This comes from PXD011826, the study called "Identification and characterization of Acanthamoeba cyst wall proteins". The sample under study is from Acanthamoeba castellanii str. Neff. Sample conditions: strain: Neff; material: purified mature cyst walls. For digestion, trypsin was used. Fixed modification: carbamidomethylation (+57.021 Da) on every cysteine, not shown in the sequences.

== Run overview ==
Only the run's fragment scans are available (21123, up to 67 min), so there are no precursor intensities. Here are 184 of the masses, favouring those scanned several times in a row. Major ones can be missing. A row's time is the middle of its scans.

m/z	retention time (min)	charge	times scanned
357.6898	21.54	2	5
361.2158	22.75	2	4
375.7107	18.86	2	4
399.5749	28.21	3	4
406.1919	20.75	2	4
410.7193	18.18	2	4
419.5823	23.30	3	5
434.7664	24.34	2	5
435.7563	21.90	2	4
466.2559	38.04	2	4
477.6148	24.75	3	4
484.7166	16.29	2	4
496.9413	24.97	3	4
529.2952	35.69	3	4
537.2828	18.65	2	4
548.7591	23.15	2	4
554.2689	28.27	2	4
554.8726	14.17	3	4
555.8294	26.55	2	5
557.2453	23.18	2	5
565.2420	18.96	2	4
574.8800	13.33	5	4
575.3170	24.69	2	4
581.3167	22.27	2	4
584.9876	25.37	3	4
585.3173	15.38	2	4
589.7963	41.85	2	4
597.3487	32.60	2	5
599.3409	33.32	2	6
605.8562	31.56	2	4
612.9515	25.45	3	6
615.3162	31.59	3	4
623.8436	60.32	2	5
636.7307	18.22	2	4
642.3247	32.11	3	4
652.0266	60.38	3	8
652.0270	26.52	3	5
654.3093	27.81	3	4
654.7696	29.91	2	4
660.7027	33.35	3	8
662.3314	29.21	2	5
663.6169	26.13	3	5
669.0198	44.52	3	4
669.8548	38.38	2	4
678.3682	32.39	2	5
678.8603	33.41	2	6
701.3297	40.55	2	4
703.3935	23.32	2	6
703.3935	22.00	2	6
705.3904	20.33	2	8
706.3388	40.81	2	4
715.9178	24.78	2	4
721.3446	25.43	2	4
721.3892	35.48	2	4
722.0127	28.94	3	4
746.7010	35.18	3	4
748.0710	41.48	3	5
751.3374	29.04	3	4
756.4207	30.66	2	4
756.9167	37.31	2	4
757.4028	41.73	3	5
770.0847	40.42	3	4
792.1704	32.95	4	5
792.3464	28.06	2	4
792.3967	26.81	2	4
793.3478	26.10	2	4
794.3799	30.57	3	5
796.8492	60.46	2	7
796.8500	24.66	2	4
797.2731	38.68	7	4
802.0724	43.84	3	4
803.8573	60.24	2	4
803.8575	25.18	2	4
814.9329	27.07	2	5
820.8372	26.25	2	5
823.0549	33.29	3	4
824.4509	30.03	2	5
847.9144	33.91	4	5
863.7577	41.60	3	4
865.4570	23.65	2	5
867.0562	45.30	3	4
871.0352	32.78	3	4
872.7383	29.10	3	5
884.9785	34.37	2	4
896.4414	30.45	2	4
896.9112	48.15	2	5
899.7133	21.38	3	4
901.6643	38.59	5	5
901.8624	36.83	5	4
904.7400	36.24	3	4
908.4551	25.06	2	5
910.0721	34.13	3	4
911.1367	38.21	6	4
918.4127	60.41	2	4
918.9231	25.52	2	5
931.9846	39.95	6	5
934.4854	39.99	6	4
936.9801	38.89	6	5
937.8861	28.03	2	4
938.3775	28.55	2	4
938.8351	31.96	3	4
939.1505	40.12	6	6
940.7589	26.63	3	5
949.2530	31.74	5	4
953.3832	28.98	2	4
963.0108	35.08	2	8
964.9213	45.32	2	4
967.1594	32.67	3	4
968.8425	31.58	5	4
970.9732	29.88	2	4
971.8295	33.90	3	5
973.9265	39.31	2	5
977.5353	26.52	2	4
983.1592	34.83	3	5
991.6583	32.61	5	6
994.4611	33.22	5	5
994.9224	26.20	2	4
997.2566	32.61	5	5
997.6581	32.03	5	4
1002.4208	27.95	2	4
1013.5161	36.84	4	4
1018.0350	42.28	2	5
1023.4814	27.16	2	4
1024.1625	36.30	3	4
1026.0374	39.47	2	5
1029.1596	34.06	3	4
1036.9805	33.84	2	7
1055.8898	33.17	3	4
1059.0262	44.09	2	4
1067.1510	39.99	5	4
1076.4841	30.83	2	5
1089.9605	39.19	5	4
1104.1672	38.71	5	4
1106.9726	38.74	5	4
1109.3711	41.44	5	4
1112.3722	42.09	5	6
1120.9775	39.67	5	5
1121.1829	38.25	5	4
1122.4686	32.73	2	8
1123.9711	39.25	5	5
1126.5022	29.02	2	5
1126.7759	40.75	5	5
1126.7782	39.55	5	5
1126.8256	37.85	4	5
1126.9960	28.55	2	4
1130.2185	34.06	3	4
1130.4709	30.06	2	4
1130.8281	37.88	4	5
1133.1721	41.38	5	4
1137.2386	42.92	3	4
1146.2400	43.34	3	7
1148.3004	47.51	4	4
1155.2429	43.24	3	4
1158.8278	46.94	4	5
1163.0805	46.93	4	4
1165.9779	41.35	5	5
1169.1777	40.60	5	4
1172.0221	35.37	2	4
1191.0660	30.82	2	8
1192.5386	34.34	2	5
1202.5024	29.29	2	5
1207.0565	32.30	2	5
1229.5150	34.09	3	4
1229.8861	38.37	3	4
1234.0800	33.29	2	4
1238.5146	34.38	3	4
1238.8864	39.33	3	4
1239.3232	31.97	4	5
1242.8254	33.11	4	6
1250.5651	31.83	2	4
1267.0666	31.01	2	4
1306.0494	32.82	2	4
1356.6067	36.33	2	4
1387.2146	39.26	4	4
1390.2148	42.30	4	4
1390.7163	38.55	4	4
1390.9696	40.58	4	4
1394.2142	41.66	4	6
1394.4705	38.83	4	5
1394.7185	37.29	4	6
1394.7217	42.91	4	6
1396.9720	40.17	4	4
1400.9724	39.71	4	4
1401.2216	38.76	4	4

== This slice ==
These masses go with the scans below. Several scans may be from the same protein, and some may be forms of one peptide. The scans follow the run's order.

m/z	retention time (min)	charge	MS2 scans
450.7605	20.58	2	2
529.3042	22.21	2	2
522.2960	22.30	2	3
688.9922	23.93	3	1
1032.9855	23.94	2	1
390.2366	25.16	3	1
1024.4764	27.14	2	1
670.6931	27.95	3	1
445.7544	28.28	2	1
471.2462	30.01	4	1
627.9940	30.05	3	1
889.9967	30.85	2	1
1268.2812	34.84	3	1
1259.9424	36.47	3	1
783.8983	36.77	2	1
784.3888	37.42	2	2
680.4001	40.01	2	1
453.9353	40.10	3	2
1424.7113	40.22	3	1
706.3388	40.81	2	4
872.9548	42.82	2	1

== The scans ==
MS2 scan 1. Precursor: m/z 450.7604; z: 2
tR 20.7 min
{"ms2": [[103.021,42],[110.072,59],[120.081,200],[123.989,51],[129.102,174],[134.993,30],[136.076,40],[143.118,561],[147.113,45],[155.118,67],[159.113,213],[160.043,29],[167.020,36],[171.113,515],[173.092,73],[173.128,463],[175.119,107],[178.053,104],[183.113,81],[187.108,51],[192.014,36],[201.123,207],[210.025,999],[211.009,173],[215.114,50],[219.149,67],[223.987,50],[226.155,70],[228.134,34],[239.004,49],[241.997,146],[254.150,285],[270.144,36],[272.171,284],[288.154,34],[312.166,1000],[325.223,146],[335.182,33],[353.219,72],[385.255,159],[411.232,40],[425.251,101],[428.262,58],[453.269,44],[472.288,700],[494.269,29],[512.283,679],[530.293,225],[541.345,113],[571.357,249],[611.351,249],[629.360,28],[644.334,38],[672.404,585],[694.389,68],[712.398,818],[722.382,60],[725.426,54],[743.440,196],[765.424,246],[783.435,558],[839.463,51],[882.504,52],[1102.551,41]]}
Peak assignments: -
Hits: unknown

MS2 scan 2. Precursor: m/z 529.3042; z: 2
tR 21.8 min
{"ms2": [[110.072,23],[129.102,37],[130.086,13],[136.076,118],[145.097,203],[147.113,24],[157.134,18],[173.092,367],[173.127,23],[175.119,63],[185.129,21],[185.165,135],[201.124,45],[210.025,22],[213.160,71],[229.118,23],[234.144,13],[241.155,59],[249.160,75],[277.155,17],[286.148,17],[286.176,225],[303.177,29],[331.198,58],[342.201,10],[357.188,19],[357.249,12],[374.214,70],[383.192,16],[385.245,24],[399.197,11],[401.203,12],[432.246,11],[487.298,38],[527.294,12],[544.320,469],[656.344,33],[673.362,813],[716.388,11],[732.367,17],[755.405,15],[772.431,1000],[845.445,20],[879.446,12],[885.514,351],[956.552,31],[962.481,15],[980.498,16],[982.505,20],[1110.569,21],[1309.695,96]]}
Peak assignments: -
Hits: not identified

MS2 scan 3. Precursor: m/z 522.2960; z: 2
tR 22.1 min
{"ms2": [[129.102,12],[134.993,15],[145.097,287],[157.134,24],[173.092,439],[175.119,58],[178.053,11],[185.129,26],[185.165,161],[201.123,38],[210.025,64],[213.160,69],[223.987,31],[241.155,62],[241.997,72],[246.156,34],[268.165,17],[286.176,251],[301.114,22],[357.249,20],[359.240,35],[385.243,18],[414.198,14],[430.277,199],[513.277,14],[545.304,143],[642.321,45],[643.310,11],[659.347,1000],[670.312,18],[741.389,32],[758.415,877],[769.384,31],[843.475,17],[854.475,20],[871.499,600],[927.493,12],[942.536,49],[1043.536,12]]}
Peak assignments: 145.10 = a2 | 157.13 = int AL-CO | 173.09 = b2 | 175.12 = y1 | 185.13 = int AL | 185.17 = int LV-CO | 213.16 = int LV | 246.16 = y2 | 268.17 = b3-H2O | 286.18 = b3 | 301.11 = int NDA | 357.25 = a4 | 359.24 = y3 | 385.24 = b4 | 414.20 = int NDAL | 430.28 = y4 | 545.30 = y5 | 642.32 = y6-NH3 | 659.35 = y6 | 741.39 = y7-NH3 | 758.42 = y7 | 854.48 = y8-NH3 | 871.50 = y8 | 942.54 = y9
Hits:
1) TALVNDALAR - 0.99
Protein: 40S ribosomal protein S12 (ACA1_151230, L8H0P3)

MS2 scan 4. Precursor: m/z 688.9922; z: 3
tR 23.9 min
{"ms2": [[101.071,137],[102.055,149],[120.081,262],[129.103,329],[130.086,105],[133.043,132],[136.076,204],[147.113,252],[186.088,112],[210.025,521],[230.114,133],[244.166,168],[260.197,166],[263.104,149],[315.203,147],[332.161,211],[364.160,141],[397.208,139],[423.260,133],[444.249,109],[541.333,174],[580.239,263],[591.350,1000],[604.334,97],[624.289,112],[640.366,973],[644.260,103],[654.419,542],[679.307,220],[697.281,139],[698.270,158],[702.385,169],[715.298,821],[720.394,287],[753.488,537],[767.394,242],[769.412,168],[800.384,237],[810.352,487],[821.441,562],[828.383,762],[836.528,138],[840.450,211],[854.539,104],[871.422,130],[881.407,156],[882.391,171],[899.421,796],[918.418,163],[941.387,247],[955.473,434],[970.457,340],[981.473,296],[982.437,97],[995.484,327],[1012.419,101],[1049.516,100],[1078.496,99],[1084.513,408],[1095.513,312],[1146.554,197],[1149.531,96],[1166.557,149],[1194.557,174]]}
Peak assignments: 101.07 = a1 | 102.06 = imm(E) | 120.08 = imm(F) | 129.10 = y1-H2O | 130.09 = y1-NH3 | 133.04 = imm(C(cam)) | 136.08 = imm(Y) | 147.11 = y1 | 186.09 = int AN | 260.20 = y2 | 332.16 = int PAY | 423.26 = y3 | 591.35 = y5 | 644.26 = b5 | 697.28 = b6-H2O | 698.27 = b6-NH3 | 702.39 = y6-H2O | 715.30 = b6 | 720.39 = y6 | 800.38 = a7 | 821.44 = y7 | 828.38 = b7 | 871.42 = a8 | 881.41 = b8-H2O | 882.39 = b8-NH3 | 899.42 = b8 | 970.46 = b9 | 981.47 = y8 | 1078.50 = y9-NH3 | 1095.51 = y9 | 1149.53 = y10-NH3 | 1166.56 = y10
Hits:
1) QAHFCALAANCTEPAYIK - 0.99
Protein: 40S ribosomal protein S12 (ACA1_151230, L8H0P3)
Probable second peptide in the scan: KLVEAIVTQEDAEPVEAPK (3+, m/z 689.37): 244.17 = y2 | 315.20 = y3 | 541.33 = b5 | 640.37 = y6 | 654.42 = b6 | 753.49 = b7 | 769.41 = y7 | 840.45 = y8 | 854.54 = b8 | 955.47 = y9 | 1084.51 = y10

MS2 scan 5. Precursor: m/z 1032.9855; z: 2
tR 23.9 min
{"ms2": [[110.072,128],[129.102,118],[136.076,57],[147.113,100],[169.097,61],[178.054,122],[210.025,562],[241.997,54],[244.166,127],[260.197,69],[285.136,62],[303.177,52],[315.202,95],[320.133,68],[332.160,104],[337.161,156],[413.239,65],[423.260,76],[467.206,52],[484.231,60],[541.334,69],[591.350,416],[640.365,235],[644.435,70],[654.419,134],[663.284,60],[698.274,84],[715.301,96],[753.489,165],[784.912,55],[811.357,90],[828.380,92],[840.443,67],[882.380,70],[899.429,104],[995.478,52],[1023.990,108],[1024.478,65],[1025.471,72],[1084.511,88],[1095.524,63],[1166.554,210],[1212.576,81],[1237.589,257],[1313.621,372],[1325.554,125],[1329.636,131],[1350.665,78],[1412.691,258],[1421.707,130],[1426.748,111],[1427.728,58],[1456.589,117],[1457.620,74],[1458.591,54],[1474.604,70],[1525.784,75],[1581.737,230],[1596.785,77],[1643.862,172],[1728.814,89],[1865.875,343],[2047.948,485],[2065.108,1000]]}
Same neutral mass as scan 4, at another charge and at about the same time. Recurring here: that scan's b7, b8, y1, y2, y3, y5, y9 and y10.
Peak assignments: 110.07 = imm(H) | 129.10 = y1-H2O | 136.08 = imm(Y) | 147.11 = y1 | 169.10 = int PA | 260.20 = y2 | 285.14 = int HF | 320.13 = b3-NH3 | 332.16 = int PAY | 337.16 = b3 | 423.26 = y3 | 467.21 = b4-NH3 | 484.23 = b4 | 591.35 = y5 | 698.27 = b6-NH3 | 715.30 = b6 | 811.36 = b7-NH3 | 828.38 = b7 | 882.38 = b8-NH3 | 899.43 = b8 | 1023.99 = precursor-H2O^2 | 1024.48 = precursor-NH3^2 | 1084.51 = b10 | 1095.52 = y9 | 1166.55 = y10 | 1237.59 = y11 | 1350.67 = y12 | 1421.71 = y13 | 1456.59 = b13-H2O | 1474.60 = b13 | 1581.74 = y14 | 1728.81 = y15 | 1865.88 = y16
Hits:
1) QAHFCALAANCTEPAYIK - 0.99
Protein: 40S ribosomal protein S12 (ACA1_151230, L8H0P3)
Probable second peptide in the scan: KLVEAIVTQEDAEPVEAPK (2+, m/z 1033.55): 244.17 = y2 | 315.20 = y3 | 541.33 = b5 | 640.37 = y6 | 654.42 = b6 | 753.49 = b7 | 840.44 = y8 | 1212.58 = y11 | 1313.62 = y12 | 1412.69 = y13 | 1426.75 = b13 | 1525.78 = y14

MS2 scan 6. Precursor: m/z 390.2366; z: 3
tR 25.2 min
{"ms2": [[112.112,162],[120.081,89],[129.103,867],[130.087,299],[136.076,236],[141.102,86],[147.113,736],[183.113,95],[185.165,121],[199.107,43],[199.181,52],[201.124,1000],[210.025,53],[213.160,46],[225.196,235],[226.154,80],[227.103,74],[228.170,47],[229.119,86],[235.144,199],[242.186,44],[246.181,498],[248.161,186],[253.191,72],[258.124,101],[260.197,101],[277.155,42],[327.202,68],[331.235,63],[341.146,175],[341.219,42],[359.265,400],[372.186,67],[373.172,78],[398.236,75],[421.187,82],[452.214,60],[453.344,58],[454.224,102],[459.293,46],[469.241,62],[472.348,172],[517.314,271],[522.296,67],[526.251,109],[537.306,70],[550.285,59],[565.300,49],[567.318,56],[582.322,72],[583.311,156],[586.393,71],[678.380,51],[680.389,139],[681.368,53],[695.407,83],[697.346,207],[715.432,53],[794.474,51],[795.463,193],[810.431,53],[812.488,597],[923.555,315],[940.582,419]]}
Peak assignments: 129.10 = y1-H2O | 130.09 = y1-NH3 | 147.11 = y1 | 185.17 = int LV-CO | 199.11 = int PE-CO | 201.12 = a2 | 213.16 = int LV | 226.15 = int KP | 227.10 = int PE | 228.17 = y2-H2O | 229.12 = b2 | 242.19 = int LK | 246.18 = y2 | 341.15 = int PEN | 341.22 = int NLL | 359.27 = y3 | 398.24 = y7-NH3^2 | 469.24 = int KPEN | 472.35 = y4 | 565.30 = b5-H2O | 567.32 = int PENLL | 583.31 = b5 | 586.39 = y5 | 697.35 = b6 | 715.43 = y6 | 794.47 = y7-H2O | 795.46 = y7-NH3 | 810.43 = b7 | 812.49 = y7 | 923.56 = y8-NH3 | 940.58 = y8
Hits:
1) DLKPENLLVK - 0.99
Protein: Protein serine/threonine kinase (ACA1_139540, L8GMM0)

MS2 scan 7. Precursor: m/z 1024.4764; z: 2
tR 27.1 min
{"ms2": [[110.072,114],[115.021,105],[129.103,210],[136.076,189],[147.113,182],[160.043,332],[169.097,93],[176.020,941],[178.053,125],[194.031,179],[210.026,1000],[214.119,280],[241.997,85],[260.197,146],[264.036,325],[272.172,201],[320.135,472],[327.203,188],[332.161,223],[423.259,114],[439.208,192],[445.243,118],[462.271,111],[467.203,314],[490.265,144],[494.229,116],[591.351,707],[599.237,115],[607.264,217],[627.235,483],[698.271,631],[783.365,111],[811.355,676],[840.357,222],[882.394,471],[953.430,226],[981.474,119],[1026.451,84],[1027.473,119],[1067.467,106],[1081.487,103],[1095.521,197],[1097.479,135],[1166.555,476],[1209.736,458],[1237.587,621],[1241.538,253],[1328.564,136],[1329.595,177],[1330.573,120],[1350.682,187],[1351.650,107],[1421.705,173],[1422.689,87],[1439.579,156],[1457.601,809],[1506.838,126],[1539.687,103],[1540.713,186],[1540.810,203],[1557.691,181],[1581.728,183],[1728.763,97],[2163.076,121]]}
Compared with scan 4, this peptide measures about 17.02 Da lighter. Shared peaks include scan 4's y1, y2, y3, y5, y8, y9 and y10. Moved by the same mass: scan 4's b5 to 627.24, b6 to 698.27, b7 to 811.36, b8 to 882.39, b9 to 953.43.
Peak assignments: 110.07 = imm(H) | 129.10 = y1-H2O | 136.08 = imm(Y) | 147.11 = y1 | 169.10 = int PA | 260.20 = y2 | 320.14 = b3 | 332.16 = int PAY | 423.26 = y3 | 439.21 = a4 | 445.24 = int PAYI | 467.20 = b4 | 591.35 = y5 | 599.24 = a5 | 627.24 = b5 | 698.27 = b6 | 783.37 = a7 | 811.36 = b7 | 882.39 = b8 | 953.43 = b9 | 981.47 = y8 | 1067.47 = b10 | 1095.52 = y9 | 1166.56 = y10 | 1237.59 = y11 | 1328.56 = b12 | 1350.68 = y12 | 1421.71 = y13 | 1439.58 = b13-H2O | 1457.60 = b13 | 1581.73 = y14
Hits:
1) [-17.0265]-QAHFCALAANCTEPAYIK - 0.99
Protein: 40S ribosomal protein S12 (ACA1_151230, L8H0P3)
Probable second peptide in the scan: GGVLYVESGSASVSQMSMEK (2+, m/z 1023.48): 214.12 = b3 | 327.20 = b4 | 490.27 = b5 | 494.23 = y4 | 840.36 = y7

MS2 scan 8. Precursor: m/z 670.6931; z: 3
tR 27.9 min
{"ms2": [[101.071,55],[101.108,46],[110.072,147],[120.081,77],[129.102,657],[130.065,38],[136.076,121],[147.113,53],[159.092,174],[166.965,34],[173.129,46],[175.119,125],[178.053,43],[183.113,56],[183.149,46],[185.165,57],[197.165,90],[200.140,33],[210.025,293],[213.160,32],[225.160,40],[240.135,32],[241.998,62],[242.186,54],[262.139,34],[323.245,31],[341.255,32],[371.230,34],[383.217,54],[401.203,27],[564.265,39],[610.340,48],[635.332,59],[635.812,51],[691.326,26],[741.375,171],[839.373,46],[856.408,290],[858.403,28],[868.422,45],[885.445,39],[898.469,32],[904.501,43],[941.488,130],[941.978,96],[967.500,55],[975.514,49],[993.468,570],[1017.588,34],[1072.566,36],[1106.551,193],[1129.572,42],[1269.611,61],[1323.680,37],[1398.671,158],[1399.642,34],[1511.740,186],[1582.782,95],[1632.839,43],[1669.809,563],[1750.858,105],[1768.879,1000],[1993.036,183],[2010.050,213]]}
Peak assignments: 101.11 = a1 | 110.07 = imm(H) | 136.08 = imm(Y) | 175.12 = y1 | 185.17 = int IV-CO | 213.16 = int IV | 225.16 = b2-NH3 | 242.19 = b2 | 323.25 = b3-H2O | 341.26 = b3 | 371.23 = b7^2 | 383.22 = y3 | 401.20 = int SAIE | 610.34 = y5 | 691.33 = y11-NH3^2 | 741.38 = y6 | 839.37 = y7-NH3 | 856.41 = y7 | 904.50 = b8 | 941.49 = y16^2 | 993.47 = y8 | 1017.59 = b9 | 1106.55 = y9 | 1269.61 = y10 | 1398.67 = y11 | 1511.74 = y12 | 1582.78 = y13 | 1669.81 = y14 | 1750.86 = y15-H2O | 1768.88 = y15 | 2010.05 = precursor
Hits:
1) KIVSAIEYLHDMNIAHR - 0.99
Protein: Protein serine/threonine kinase (ACA1_139540, L8GMM0)

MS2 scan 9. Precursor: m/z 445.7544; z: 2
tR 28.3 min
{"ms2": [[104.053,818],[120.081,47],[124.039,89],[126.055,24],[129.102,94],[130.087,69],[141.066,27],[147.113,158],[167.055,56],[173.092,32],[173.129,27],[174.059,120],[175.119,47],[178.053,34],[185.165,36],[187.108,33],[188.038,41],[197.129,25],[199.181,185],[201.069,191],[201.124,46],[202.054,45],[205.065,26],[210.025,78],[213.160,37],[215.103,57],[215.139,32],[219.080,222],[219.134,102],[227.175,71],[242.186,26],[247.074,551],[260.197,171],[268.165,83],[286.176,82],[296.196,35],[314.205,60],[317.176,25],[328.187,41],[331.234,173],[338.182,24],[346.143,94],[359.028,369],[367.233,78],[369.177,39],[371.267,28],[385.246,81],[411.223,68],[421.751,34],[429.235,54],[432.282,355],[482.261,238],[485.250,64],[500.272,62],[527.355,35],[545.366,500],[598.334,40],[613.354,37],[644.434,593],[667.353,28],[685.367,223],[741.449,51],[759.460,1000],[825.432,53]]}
Peak assignments: 104.05 = imm(M) | 129.10 = y1-H2O | 130.09 = y1-NH3 | 147.11 = y1 | 173.09 = int TA | 185.17 = int VL-CO | 187.11 = int DV-CO | 197.13 = int LT-H2O | 213.16 = int VL | 215.10 = int DV | 215.14 = int LT | 219.08 = a2 | 242.19 = y2-H2O | 247.07 = b2 | 260.20 = y2 | 268.17 = int LTA-H2O | 286.18 = int LTA | 314.21 = y3-NH3 | 328.19 = int DVL | 331.23 = y3 | 346.14 = b3 | 385.25 = int VLTA | 429.24 = int DVLT | 432.28 = y4 | 527.36 = y5-H2O | 545.37 = y5 | 644.43 = y6 | 741.45 = y7-H2O | 759.46 = y7
Hits:
1) MDVLTALK - 0.99
Protein: 40S ribosomal protein S12 (ACA1_151230, L8H0P3)

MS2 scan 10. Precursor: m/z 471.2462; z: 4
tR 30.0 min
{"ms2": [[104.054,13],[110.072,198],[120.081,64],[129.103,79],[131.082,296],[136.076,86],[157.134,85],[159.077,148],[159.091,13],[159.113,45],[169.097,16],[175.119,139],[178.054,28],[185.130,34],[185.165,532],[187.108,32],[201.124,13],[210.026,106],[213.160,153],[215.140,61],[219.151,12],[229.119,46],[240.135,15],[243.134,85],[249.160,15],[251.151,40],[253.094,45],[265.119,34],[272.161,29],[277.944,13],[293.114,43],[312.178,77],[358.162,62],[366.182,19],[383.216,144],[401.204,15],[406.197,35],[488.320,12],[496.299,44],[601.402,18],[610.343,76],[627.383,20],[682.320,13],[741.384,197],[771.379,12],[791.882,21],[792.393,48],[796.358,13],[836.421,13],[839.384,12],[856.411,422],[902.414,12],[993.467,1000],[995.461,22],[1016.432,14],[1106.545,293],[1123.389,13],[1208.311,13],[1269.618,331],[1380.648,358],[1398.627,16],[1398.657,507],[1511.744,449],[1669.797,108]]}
Against scan 8, the neutral mass is about 128.10 Da lighter. Recurring here: scan 8's y5, y6, y7, y8, y9, y10, y11 and y12. Shifted by that mass: scan 8's b3 to 213.16 (b2 here).
Peak assignments: 104.05 = imm(M) | 110.07 = imm(H) | 131.08 = int SA-CO | 136.08 = imm(Y) | 157.13 = int AI-CO | 159.08 = int SA | 159.11 = int VS-CO | 169.10 = int VS-H2O | 175.12 = y1 | 185.13 = int AI | 185.17 = a2 | 187.11 = int VS | 213.16 = b2 | 215.14 = int IE-CO | 243.13 = int IE | 251.15 = int LH | 253.09 = int HD | 265.12 = int EY-CO | 272.16 = int SAI | 293.11 = int EY | 312.18 = y2 | 383.22 = y3 | 401.20 = int SAIE | 406.20 = int IEY | 496.30 = y4 | 610.34 = y5 | 741.38 = y6 | 839.38 = y7-NH3 | 856.41 = y7 | 993.47 = y8 | 1106.55 = y9 | 1269.62 = y10 | 1380.65 = y11-H2O | 1398.66 = y11 | 1511.74 = y12
Hits:
1) IVSAIEYLHDMNIAHR - 0.99
Protein: Protein serine/threonine kinase (ACA1_139540, L8GMM0)

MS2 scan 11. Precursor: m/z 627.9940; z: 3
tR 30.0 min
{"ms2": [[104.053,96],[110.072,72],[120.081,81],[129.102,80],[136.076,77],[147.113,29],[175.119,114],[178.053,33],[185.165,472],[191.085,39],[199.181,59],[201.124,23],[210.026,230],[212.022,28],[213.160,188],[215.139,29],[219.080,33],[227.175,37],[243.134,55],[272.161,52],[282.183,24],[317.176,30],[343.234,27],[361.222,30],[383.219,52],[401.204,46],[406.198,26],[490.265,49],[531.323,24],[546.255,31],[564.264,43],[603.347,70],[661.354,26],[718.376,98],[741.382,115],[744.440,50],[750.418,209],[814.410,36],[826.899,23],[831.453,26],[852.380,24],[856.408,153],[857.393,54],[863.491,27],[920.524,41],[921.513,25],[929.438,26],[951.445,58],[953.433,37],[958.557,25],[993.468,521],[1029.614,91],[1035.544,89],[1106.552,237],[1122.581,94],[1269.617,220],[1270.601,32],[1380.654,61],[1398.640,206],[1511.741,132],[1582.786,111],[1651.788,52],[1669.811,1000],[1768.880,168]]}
Same neutral mass as scan 10, at another charge and at about the same time. Shared peaks include scan 10's y1, y3, y6, y7, y8, y9, y10 and y12.
Peak assignments: 104.05 = imm(M) | 110.07 = imm(H) | 136.08 = imm(Y) | 175.12 = y1 | 185.17 = a2 | 213.16 = b2 | 215.14 = int IE-CO | 243.13 = int IE | 272.16 = int SAI | 282.18 = b3-H2O | 383.22 = y3 | 401.20 = int SAIE | 406.20 = int IEY | 741.38 = y6 | 826.90 = y14-NH3^2 | 856.41 = y7 | 993.47 = y8 | 1106.55 = y9 | 1269.62 = y10 | 1380.65 = y11-H2O | 1511.74 = y12 | 1582.79 = y13 | 1651.79 = y14-H2O | 1669.81 = y14 | 1768.88 = y15
Hits:
1) IVSAIEYLHDMNIAHR - 0.99
Protein: Protein serine/threonine kinase (ACA1_139540, L8GMM0)
Probable second peptide in the scan: MSDGLFLESVR (2+, m/z 627.31): 219.08 = b2 | 361.22 = y3 | 490.27 = y4 | 603.35 = y5 | 750.42 = y6 | 920.52 = y8 | 1035.54 = y9 | 1122.58 = y10

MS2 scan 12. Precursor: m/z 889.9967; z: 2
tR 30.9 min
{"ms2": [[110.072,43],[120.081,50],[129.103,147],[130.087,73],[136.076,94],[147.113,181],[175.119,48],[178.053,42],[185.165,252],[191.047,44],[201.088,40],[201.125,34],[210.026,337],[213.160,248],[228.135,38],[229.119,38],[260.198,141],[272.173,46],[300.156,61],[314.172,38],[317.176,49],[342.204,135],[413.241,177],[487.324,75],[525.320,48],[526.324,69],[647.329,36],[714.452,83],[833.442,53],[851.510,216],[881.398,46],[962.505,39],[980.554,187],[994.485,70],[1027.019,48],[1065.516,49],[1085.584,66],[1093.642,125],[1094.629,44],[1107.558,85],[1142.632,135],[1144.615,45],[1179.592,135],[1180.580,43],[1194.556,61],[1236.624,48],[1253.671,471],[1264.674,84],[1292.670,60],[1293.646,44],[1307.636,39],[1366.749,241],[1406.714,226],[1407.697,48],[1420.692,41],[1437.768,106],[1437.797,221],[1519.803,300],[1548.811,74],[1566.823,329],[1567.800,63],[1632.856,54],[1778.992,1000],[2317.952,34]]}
Peak assignments: 110.07 = imm(H) | 129.10 = y1-H2O | 130.09 = y1-NH3 | 147.11 = y1 | 185.17 = a2 | 201.09 = int EA | 201.13 = int VE-CO | 213.16 = b2 | 228.14 = int NI | 229.12 = int VE | 260.20 = y2 | 300.16 = int VEA | 314.17 = int EAL | 342.20 = b3 | 413.24 = b4 | 487.32 = y4 | 526.32 = b5 | 714.45 = y6 | 851.51 = y7 | 980.55 = y8 | 1093.64 = y9 | 1179.59 = b10 | 1253.67 = y10 | 1264.67 = a11 | 1292.67 = b11 | 1366.75 = y11 | 1406.71 = b12 | 1437.80 = y12 | 1519.80 = b13 | 1548.81 = y13-H2O | 1566.82 = y13 | 1778.99 = precursor
Hits:
1) LVEALCLEHNINLIK - 0.99
Protein: 40S ribosomal protein S12 (ACA1_151230, L8H0P3)

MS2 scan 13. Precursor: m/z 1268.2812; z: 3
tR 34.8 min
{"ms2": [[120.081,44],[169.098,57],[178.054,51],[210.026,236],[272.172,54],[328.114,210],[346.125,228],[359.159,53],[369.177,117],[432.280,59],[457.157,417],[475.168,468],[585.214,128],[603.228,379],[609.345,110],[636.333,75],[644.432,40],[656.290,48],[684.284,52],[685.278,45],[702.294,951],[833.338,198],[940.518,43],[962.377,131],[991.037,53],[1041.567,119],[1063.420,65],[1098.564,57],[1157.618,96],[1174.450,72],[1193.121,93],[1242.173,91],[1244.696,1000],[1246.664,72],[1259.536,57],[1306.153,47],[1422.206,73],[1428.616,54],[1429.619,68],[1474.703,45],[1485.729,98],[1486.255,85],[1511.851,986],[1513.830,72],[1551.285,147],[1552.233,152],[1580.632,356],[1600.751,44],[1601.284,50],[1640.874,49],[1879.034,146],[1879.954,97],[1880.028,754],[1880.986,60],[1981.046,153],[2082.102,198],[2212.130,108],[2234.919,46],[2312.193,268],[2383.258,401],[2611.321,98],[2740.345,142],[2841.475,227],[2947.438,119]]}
Peak assignments: 169.10 = int PA | 328.11 = b3-H2O | 346.13 = b3 | 359.16 = int TEQ | 369.18 = int PAAE | 432.28 = y4 | 457.16 = b4-H2O | 475.17 = b4 | 585.21 = b5-H2O | 603.23 = b5 | 644.43 = y6 | 684.28 = b6-H2O | 685.28 = b6-NH3 | 702.29 = b6 | 833.34 = b7 | 940.52 = y18^2 | 962.38 = b8 | 991.04 = y19^2 | 1041.57 = y20^2 | 1063.42 = b9 | 1174.45 = b10-H2O | 1244.70 = y11 | 1485.73 = y28^2 | 1511.85 = y14 | 1551.29 = y29^2 | 1640.87 = y15 | 1880.03 = y18 | 1981.05 = y19 | 2082.10 = y20 | 2312.19 = y22 | 2383.26 = y23 | 2611.32 = y25 | 2740.35 = y26 | 2841.48 = y27
Hits:
1) [+42.0106]-SDTEQVMETEEVATETTPAAEPAVPEKMDVLTALK - 0.99
Protein: 40S ribosomal protein S12 (ACA1_151230, L8H0P3)

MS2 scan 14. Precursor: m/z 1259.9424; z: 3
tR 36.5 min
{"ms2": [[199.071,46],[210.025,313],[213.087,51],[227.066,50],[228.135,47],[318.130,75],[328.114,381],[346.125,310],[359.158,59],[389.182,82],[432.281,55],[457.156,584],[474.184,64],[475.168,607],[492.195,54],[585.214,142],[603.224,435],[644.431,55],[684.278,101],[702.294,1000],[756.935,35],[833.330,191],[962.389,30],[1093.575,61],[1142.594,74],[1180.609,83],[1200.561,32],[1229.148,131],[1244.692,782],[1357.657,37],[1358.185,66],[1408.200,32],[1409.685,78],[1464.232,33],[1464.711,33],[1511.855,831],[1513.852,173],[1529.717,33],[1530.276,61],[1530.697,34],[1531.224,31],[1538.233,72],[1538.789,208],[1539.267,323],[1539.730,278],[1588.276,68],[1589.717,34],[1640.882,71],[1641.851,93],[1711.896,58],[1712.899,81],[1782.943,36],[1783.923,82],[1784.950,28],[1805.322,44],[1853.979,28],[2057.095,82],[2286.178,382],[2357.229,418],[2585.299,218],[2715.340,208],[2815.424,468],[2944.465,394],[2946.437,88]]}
Peak assignments: 432.28 = y4 | 644.43 = y6 | 1244.69 = y11 | 1511.86 = y14 | 1640.88 = y15 | 1782.94 = y17
Hits:
1) SDTEQVM[+15.9949]ETEEVATETTPAAEPAVPEKMDVLTALK with an M+1 precursor - 0.60
Protein: 40S ribosomal protein S12 (ACA1_151230, L8H0P3), if the peptide is right

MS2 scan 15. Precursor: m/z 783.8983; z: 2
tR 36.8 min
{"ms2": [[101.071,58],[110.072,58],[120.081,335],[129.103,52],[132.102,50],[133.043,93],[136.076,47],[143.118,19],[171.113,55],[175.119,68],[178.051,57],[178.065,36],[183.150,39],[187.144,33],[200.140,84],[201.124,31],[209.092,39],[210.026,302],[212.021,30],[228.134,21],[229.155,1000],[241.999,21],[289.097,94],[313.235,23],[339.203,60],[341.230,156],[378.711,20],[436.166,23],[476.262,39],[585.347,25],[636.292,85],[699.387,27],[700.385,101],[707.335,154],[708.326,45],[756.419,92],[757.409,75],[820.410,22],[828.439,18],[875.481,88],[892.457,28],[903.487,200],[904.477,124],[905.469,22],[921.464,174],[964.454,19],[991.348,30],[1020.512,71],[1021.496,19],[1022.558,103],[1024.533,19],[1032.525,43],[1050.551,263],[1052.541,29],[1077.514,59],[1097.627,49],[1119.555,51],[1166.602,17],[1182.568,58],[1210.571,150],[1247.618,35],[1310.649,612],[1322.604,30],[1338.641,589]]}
Peak assignments: 101.07 = imm(Q) | 120.08 = imm(F) | 132.10 = y1 | 133.04 = imm(C(cam)) | 229.16 = y2 | 289.10 = int CQ | 313.24 = a3 | 339.20 = y3-H2O | 341.23 = b3 | 378.71 = b7^2 | 436.17 = int FCQ | 585.35 = b5 | 699.39 = b6 | 756.42 = b7 | 903.49 = b8 | 1022.56 = a9 | 1032.53 = b9-H2O | 1050.55 = b9 | 1210.57 = b10 | 1310.65 = a11 | 1338.64 = b11
Hits:
1) RLAPFNGFFCQPL - 0.99
Protein: Choice-of-anchor A domain-containing protein (ACA1_157320, L8H9Z6)

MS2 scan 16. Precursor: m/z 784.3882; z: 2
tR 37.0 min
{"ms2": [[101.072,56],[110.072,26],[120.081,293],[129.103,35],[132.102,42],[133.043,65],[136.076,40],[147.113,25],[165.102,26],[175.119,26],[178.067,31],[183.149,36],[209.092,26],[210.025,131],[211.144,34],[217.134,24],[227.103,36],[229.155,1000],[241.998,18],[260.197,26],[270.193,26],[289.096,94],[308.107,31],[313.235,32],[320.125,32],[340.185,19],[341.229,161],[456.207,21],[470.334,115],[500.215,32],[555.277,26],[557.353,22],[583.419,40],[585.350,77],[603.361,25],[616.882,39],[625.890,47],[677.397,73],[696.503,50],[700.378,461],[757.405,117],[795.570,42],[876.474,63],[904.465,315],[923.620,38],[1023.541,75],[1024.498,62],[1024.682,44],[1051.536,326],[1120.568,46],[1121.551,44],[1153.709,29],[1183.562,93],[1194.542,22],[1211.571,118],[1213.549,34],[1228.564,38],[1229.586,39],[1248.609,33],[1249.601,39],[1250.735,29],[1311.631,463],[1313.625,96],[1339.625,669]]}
Relative to scan 15, this peptide measures about 0.98 Da heavier. Shared peaks include scan 15's b3, b5, y1 and y2. Moved by the same mass: that scan's b6 to 700.38, b7 to 757.41, b8 to 904.47, b9 to 1051.54, b10 to 1211.57.
Peak assignments: 101.07 = imm(Q) | 120.08 = imm(F) | 132.10 = y1 | 133.04 = imm(C(cam)) | 211.14 = y2-H2O | 229.16 = y2 | 270.19 = b2 | 289.10 = int CQ | 308.11 = int FC | 313.24 = a3 | 320.13 = int FN[+0.9840]G | 340.19 = y3-NH3 | 341.23 = b3 | 500.22 = y4-NH3 | 557.35 = a5 | 585.35 = b5 | 700.38 = b6 | 757.41 = b7 | 876.47 = a8 | 904.47 = b8 | 1023.54 = a9 | 1051.54 = b9 | 1194.54 = b10-NH3 | 1211.57 = b10 | 1311.63 = a11 | 1339.63 = b11
Hits:
1) RLAPFN[+0.9840]GFFCQPL - 0.99
Protein: Choice-of-anchor A domain-containing protein (ACA1_157320, L8H9Z6)

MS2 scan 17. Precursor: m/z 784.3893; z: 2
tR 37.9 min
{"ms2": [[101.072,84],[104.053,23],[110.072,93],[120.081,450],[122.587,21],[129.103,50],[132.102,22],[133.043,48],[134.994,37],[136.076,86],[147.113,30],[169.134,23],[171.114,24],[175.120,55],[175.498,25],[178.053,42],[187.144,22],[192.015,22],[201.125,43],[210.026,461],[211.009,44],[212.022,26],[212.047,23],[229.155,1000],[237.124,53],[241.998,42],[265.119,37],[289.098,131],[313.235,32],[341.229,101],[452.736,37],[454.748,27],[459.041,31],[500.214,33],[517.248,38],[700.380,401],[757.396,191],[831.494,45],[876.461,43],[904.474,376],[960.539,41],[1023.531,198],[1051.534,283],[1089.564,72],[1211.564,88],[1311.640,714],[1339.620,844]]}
The same precursor as scan 16. The peaks in common include scan 16's b6, b7, b8, b9, b10, b11, y1 and y2.
Peak assignments: 101.07 = imm(Q) | 120.08 = imm(F) | 132.10 = y1 | 133.04 = imm(C(cam)) | 229.16 = y2 | 289.10 = int CQ | 313.24 = a3 | 341.23 = b3 | 452.74 = b8^2 | 500.21 = y4-NH3 | 517.25 = y4 | 700.38 = b6 | 757.40 = b7 | 904.47 = b8 | 1051.53 = b9 | 1211.56 = b10 | 1339.62 = b11
Hits:
1) RLAPFN[+0.9840]GFFCQPL - 0.98
Protein: Choice-of-anchor A domain-containing protein (ACA1_157320, L8H9Z6)

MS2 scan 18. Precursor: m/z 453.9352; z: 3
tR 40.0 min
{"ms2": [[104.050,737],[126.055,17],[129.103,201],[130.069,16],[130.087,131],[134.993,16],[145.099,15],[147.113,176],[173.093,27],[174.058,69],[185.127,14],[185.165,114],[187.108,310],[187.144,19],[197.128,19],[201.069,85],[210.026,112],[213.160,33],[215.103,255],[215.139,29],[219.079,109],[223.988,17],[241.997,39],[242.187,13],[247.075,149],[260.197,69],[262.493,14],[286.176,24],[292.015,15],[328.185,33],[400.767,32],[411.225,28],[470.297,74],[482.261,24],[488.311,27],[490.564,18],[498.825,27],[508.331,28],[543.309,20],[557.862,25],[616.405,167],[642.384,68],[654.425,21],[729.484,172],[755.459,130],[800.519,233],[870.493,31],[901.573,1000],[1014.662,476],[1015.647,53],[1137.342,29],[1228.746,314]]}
Against scan 9, this peptide measures about 469.29 Da heavier. The peaks in common include that scan's b2, y1 and y2. Moved by the same mass: scan 9's y3 to 800.52 (y7 here), y4 to 901.57 (y8 here), y5 to 1014.66 (y9 here), y7 to 1228.75 (y11 here).
Peak assignments: 104.05 = imm(M) | 129.10 = y1-H2O | 130.09 = y1-NH3 | 145.10 = int TA-CO | 147.11 = y1 | 173.09 = int TA | 185.13 = int AL | 185.17 = int VL-CO | 187.11 = int DV-CO | 187.14 = int LT-CO | 197.13 = int LT-H2O | 213.16 = int VL | 215.10 = int DV | 215.14 = int LT | 219.08 = a2 | 242.19 = y2-H2O | 247.08 = b2 | 260.20 = y2 | 286.18 = int LTA | 328.19 = int DVL | 400.77 = y7^2 | 470.30 = y4-H2O | 488.31 = y4 | 498.83 = y9-H2O^2 | 616.41 = y5 | 729.48 = y6 | 800.52 = y7 | 901.57 = y8 | 1014.66 = y9 | 1228.75 = y11
Hits:
1) MDVLTALKEVLK - 0.99
Protein: 40S ribosomal protein S12 (ACA1_151230, L8H0P3)

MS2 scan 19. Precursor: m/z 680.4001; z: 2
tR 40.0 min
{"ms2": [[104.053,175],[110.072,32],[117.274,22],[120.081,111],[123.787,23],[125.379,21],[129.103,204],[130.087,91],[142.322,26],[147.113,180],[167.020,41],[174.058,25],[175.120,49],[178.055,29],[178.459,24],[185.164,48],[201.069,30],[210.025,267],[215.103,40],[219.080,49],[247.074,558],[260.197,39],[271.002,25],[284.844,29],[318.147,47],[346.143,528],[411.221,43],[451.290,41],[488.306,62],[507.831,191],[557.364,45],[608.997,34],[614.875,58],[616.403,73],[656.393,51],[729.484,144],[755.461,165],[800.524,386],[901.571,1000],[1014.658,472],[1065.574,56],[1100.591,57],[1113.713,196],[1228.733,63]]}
The same neutral mass as scan 18, at another charge and at about the same time. The peaks in common include that scan's y2, y4, y5, y6, y7, y8, y9 and y11.
Peak assignments: 104.05 = imm(M) | 129.10 = y1-H2O | 130.09 = y1-NH3 | 147.11 = y1 | 215.10 = int DV | 219.08 = a2 | 247.07 = b2 | 260.20 = y2 | 318.15 = a3 | 346.14 = b3 | 451.29 = y8^2 | 488.31 = y4 | 507.83 = y9^2 | 557.36 = y10^2 | 614.88 = y11^2 | 616.40 = y5 | 729.48 = y6 | 800.52 = y7 | 901.57 = y8 | 1014.66 = y9 | 1100.59 = b10 | 1113.71 = y10 | 1228.73 = y11
Hits:
1) MDVLTALKEVLK - 0.99
Protein: 40S ribosomal protein S12 (ACA1_151230, L8H0P3)

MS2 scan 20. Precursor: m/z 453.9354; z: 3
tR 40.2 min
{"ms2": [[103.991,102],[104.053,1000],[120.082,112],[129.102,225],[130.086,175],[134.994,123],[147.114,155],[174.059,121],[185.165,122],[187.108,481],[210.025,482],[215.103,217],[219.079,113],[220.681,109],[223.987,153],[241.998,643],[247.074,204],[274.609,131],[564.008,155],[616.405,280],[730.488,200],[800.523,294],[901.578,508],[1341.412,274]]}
Same precursor as scan 18 and at about the same time. Shared peaks include scan 18's b2, y1, y5, y7 and y8.
Peak assignments: 104.05 = imm(M) | 129.10 = y1-H2O | 130.09 = y1-NH3 | 147.11 = y1 | 187.11 = int DV-CO | 215.10 = int DV | 219.08 = a2 | 247.07 = b2 | 616.41 = y5 | 800.52 = y7 | 901.58 = y8
Hits:
1) MDVLTALKEVLK - 0.90
Protein: 40S ribosomal protein S12 (ACA1_151230, L8H0P3)

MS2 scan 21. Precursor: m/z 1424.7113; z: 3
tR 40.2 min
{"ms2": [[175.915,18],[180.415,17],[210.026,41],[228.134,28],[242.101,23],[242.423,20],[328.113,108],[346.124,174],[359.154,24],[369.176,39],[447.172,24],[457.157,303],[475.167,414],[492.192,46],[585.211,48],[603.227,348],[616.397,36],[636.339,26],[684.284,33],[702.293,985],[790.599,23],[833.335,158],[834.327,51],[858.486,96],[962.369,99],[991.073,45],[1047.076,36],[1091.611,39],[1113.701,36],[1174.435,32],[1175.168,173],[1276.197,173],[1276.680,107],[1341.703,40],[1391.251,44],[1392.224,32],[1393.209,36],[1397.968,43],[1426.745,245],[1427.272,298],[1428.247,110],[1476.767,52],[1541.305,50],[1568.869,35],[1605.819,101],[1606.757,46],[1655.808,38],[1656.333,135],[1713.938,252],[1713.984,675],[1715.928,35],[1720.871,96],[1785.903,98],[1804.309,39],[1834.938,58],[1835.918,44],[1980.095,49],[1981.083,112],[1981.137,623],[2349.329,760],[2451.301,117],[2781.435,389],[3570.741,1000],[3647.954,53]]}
Against scan 13, this peptide measures about 469.29 Da heavier. The peaks in common include scan 13's b3, b4, b5, b6, b7 and b8. Shifted by that mass, divided by the ion's charge: that scan's y11 to 1713.98 (y15 here), y14 to 1981.14 (y18 here), y18 to 2349.33 (y22 here), y18^2 to 1175.17 (y22^2 here), y20^2 to 1276.20 (y24^2 here).
Peak assignments: 228.13 = int QV | 328.11 = b3-H2O | 346.12 = b3 | 359.15 = int TEQ | 369.18 = int PAAE | 447.17 = a4 | 457.16 = b4-H2O | 475.17 = b4 | 585.21 = b5-H2O | 603.23 = b5 | 616.40 = y5 | 684.28 = b6-H2O | 702.29 = b6 | 833.34 = b7 | 962.37 = b8 | 991.07 = y18^2 | 1047.08 = y19-NH3^2 | 1174.44 = b10-H2O | 1175.17 = y22^2 | 1276.20 = y24^2 | 1391.25 = y26^2 | 1426.75 = y27^2 | 1713.98 = y15 | 1785.90 = y33^2 | 1981.14 = y18 | 2349.33 = y22
Hits:
1) [+42.0106]-SDTEQVMETEEVATETTPAAEPAVPEKMDVLTALKEVLK - 0.90
Protein: 40S ribosomal protein S12 (ACA1_151230, L8H0P3)

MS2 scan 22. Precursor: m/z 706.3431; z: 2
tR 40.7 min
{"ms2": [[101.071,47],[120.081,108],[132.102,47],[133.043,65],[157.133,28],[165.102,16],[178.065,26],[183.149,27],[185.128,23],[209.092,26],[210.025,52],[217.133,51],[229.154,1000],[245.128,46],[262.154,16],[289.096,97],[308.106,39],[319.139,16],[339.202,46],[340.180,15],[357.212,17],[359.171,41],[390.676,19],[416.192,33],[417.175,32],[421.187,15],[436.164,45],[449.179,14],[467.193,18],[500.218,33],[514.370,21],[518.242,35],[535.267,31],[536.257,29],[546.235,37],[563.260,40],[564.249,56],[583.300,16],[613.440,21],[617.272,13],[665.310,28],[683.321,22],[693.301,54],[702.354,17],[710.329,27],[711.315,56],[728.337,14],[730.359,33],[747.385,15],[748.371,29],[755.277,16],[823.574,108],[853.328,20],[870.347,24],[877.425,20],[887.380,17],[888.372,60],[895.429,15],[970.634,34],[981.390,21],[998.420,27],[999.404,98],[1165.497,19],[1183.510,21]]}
Compared with scan 16, the neutral mass is about 156.09 Da lighter. Recurring here: scan 16's y1 and y2. Moved by the same mass: that scan's b8 to 748.37 (b7 here), b9 to 895.43 (b8 here).
Peak assignments: 101.07 = imm(Q) | 120.08 = imm(F) | 132.10 = y1 | 133.04 = imm(C(cam)) | 157.13 = a2 | 185.13 = b2 | 217.13 = int PF-CO | 229.15 = y2 | 245.13 = int PF | 289.10 = int CQ | 308.11 = int FC | 339.20 = y3-H2O | 357.21 = y3 | 417.18 = int PFN[+0.9840]G | 436.16 = int FCQ | 467.19 = int FN[+0.9840]GF | 500.22 = y4-NH3 | 711.32 = int PFN[+0.9840]GFF | 730.36 = b7-H2O | 748.37 = b7 | 877.43 = b8-H2O | 895.43 = b8
Hits:
1) LAPFN[+0.9840]GFFCQPL - 0.90
Protein: Choice-of-anchor A domain-containing protein (ACA1_157320, L8H9Z6)

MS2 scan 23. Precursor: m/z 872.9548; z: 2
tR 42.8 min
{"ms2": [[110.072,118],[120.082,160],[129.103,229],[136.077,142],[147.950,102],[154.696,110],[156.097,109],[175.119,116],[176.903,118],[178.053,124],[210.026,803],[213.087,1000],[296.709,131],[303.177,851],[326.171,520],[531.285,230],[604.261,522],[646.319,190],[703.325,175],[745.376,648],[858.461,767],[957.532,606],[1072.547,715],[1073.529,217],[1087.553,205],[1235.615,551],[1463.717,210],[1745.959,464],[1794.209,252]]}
Peak assignments: 136.08 = imm(Y) | 175.12 = y1 | 213.09 = int PD | 303.18 = y2 | 326.17 = int LPD | 531.29 = y4 | 604.26 = int PDLYD | 646.32 = y5 | 703.33 = int PDLYDV | 745.38 = y6 | 858.46 = y7 | 957.53 = y8 | 1072.55 = y9 | 1235.62 = y10 | 1463.72 = y12
Hits:
1) ALPDLYDVLVDLDQR - 0.90
Protein: UDENN domain-containing protein (ACA1_294890, L8HIK8)

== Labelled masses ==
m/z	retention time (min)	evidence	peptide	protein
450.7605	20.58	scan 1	no label	-
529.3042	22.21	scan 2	no label	-
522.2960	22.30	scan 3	TALVNDALAR	40S ribosomal protein S12 (L8H0P3)
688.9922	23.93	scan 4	QAHFCALAANCTEPAYIK	40S ribosomal protein S12 (L8H0P3)
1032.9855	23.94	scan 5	QAHFCALAANCTEPAYIK	40S ribosomal protein S12 (L8H0P3)
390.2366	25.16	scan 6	DLKPENLLVK	Protein serine/threonine kinase (L8GMM0)
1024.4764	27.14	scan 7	[-17.0265]-QAHFCALAANCTEPAYIK	40S ribosomal protein S12 (L8H0P3)
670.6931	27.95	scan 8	KIVSAIEYLHDMNIAHR	Protein serine/threonine kinase (L8GMM0)
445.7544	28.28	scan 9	MDVLTALK	40S ribosomal protein S12 (L8H0P3)
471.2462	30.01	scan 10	IVSAIEYLHDMNIAHR	Protein serine/threonine kinase (L8GMM0)
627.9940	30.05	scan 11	IVSAIEYLHDMNIAHR	Protein serine/threonine kinase (L8GMM0)
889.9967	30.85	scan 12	LVEALCLEHNINLIK	40S ribosomal protein S12 (L8H0P3)
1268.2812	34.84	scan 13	[+42.0106]-SDTEQVMETEEVATETTPAAEPAVPEKMDVLTALK	40S ribosomal protein S12 (L8H0P3)
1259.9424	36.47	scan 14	SDTEQVM[+15.9949]ETEEVATETTPAAEPAVPEKMDVLTALK with an M+1 precursor (uncertain)	40S ribosomal protein S12 (L8H0P3), if the peptide is right
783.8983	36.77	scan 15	RLAPFNGFFCQPL	Choice-of-anchor A domain-containing protein (L8H9Z6)
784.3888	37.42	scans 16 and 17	RLAPFN[+0.9840]GFFCQPL	Choice-of-anchor A domain-containing protein (L8H9Z6)
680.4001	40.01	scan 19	MDVLTALKEVLK	40S ribosomal protein S12 (L8H0P3)
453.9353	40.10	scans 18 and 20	MDVLTALKEVLK	40S ribosomal protein S12 (L8H0P3)
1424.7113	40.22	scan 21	[+42.0106]-SDTEQVMETEEVATETTPAAEPAVPEKMDVLTALKEVLK	40S ribosomal protein S12 (L8H0P3)
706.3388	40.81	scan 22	LAPFN[+0.9840]GFFCQPL	Choice-of-anchor A domain-containing protein (L8H9Z6)
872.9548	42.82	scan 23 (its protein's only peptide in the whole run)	ALPDLYDVLVDLDQR	UDENN domain-containing protein (L8HIK8) (rests on one peptide)

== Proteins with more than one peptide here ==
- Scans 3, 4, 5, 7, 9, 12, 13, 18, 19, 20 and 21: 7 peptides of 40S ribosomal protein S12 (ACA1_151230, L8H0P3). These scans cover residues 2-50 and 63-95 of its 151 residues. Scan 14 may belong here too.
- Scans 6, 8, 10 and 11: 3 peptides of Protein serine/threonine kinase (ACA1_139540, L8GMM0). These scans cover residues 116-142 of its 307 residues.
- Scans 15, 16, 17 and 22: 2 peptides of Choice-of-anchor A domain-containing protein (ACA1_157320, L8H9Z6). These scans cover residues 1417-1429 of its 1429 residues.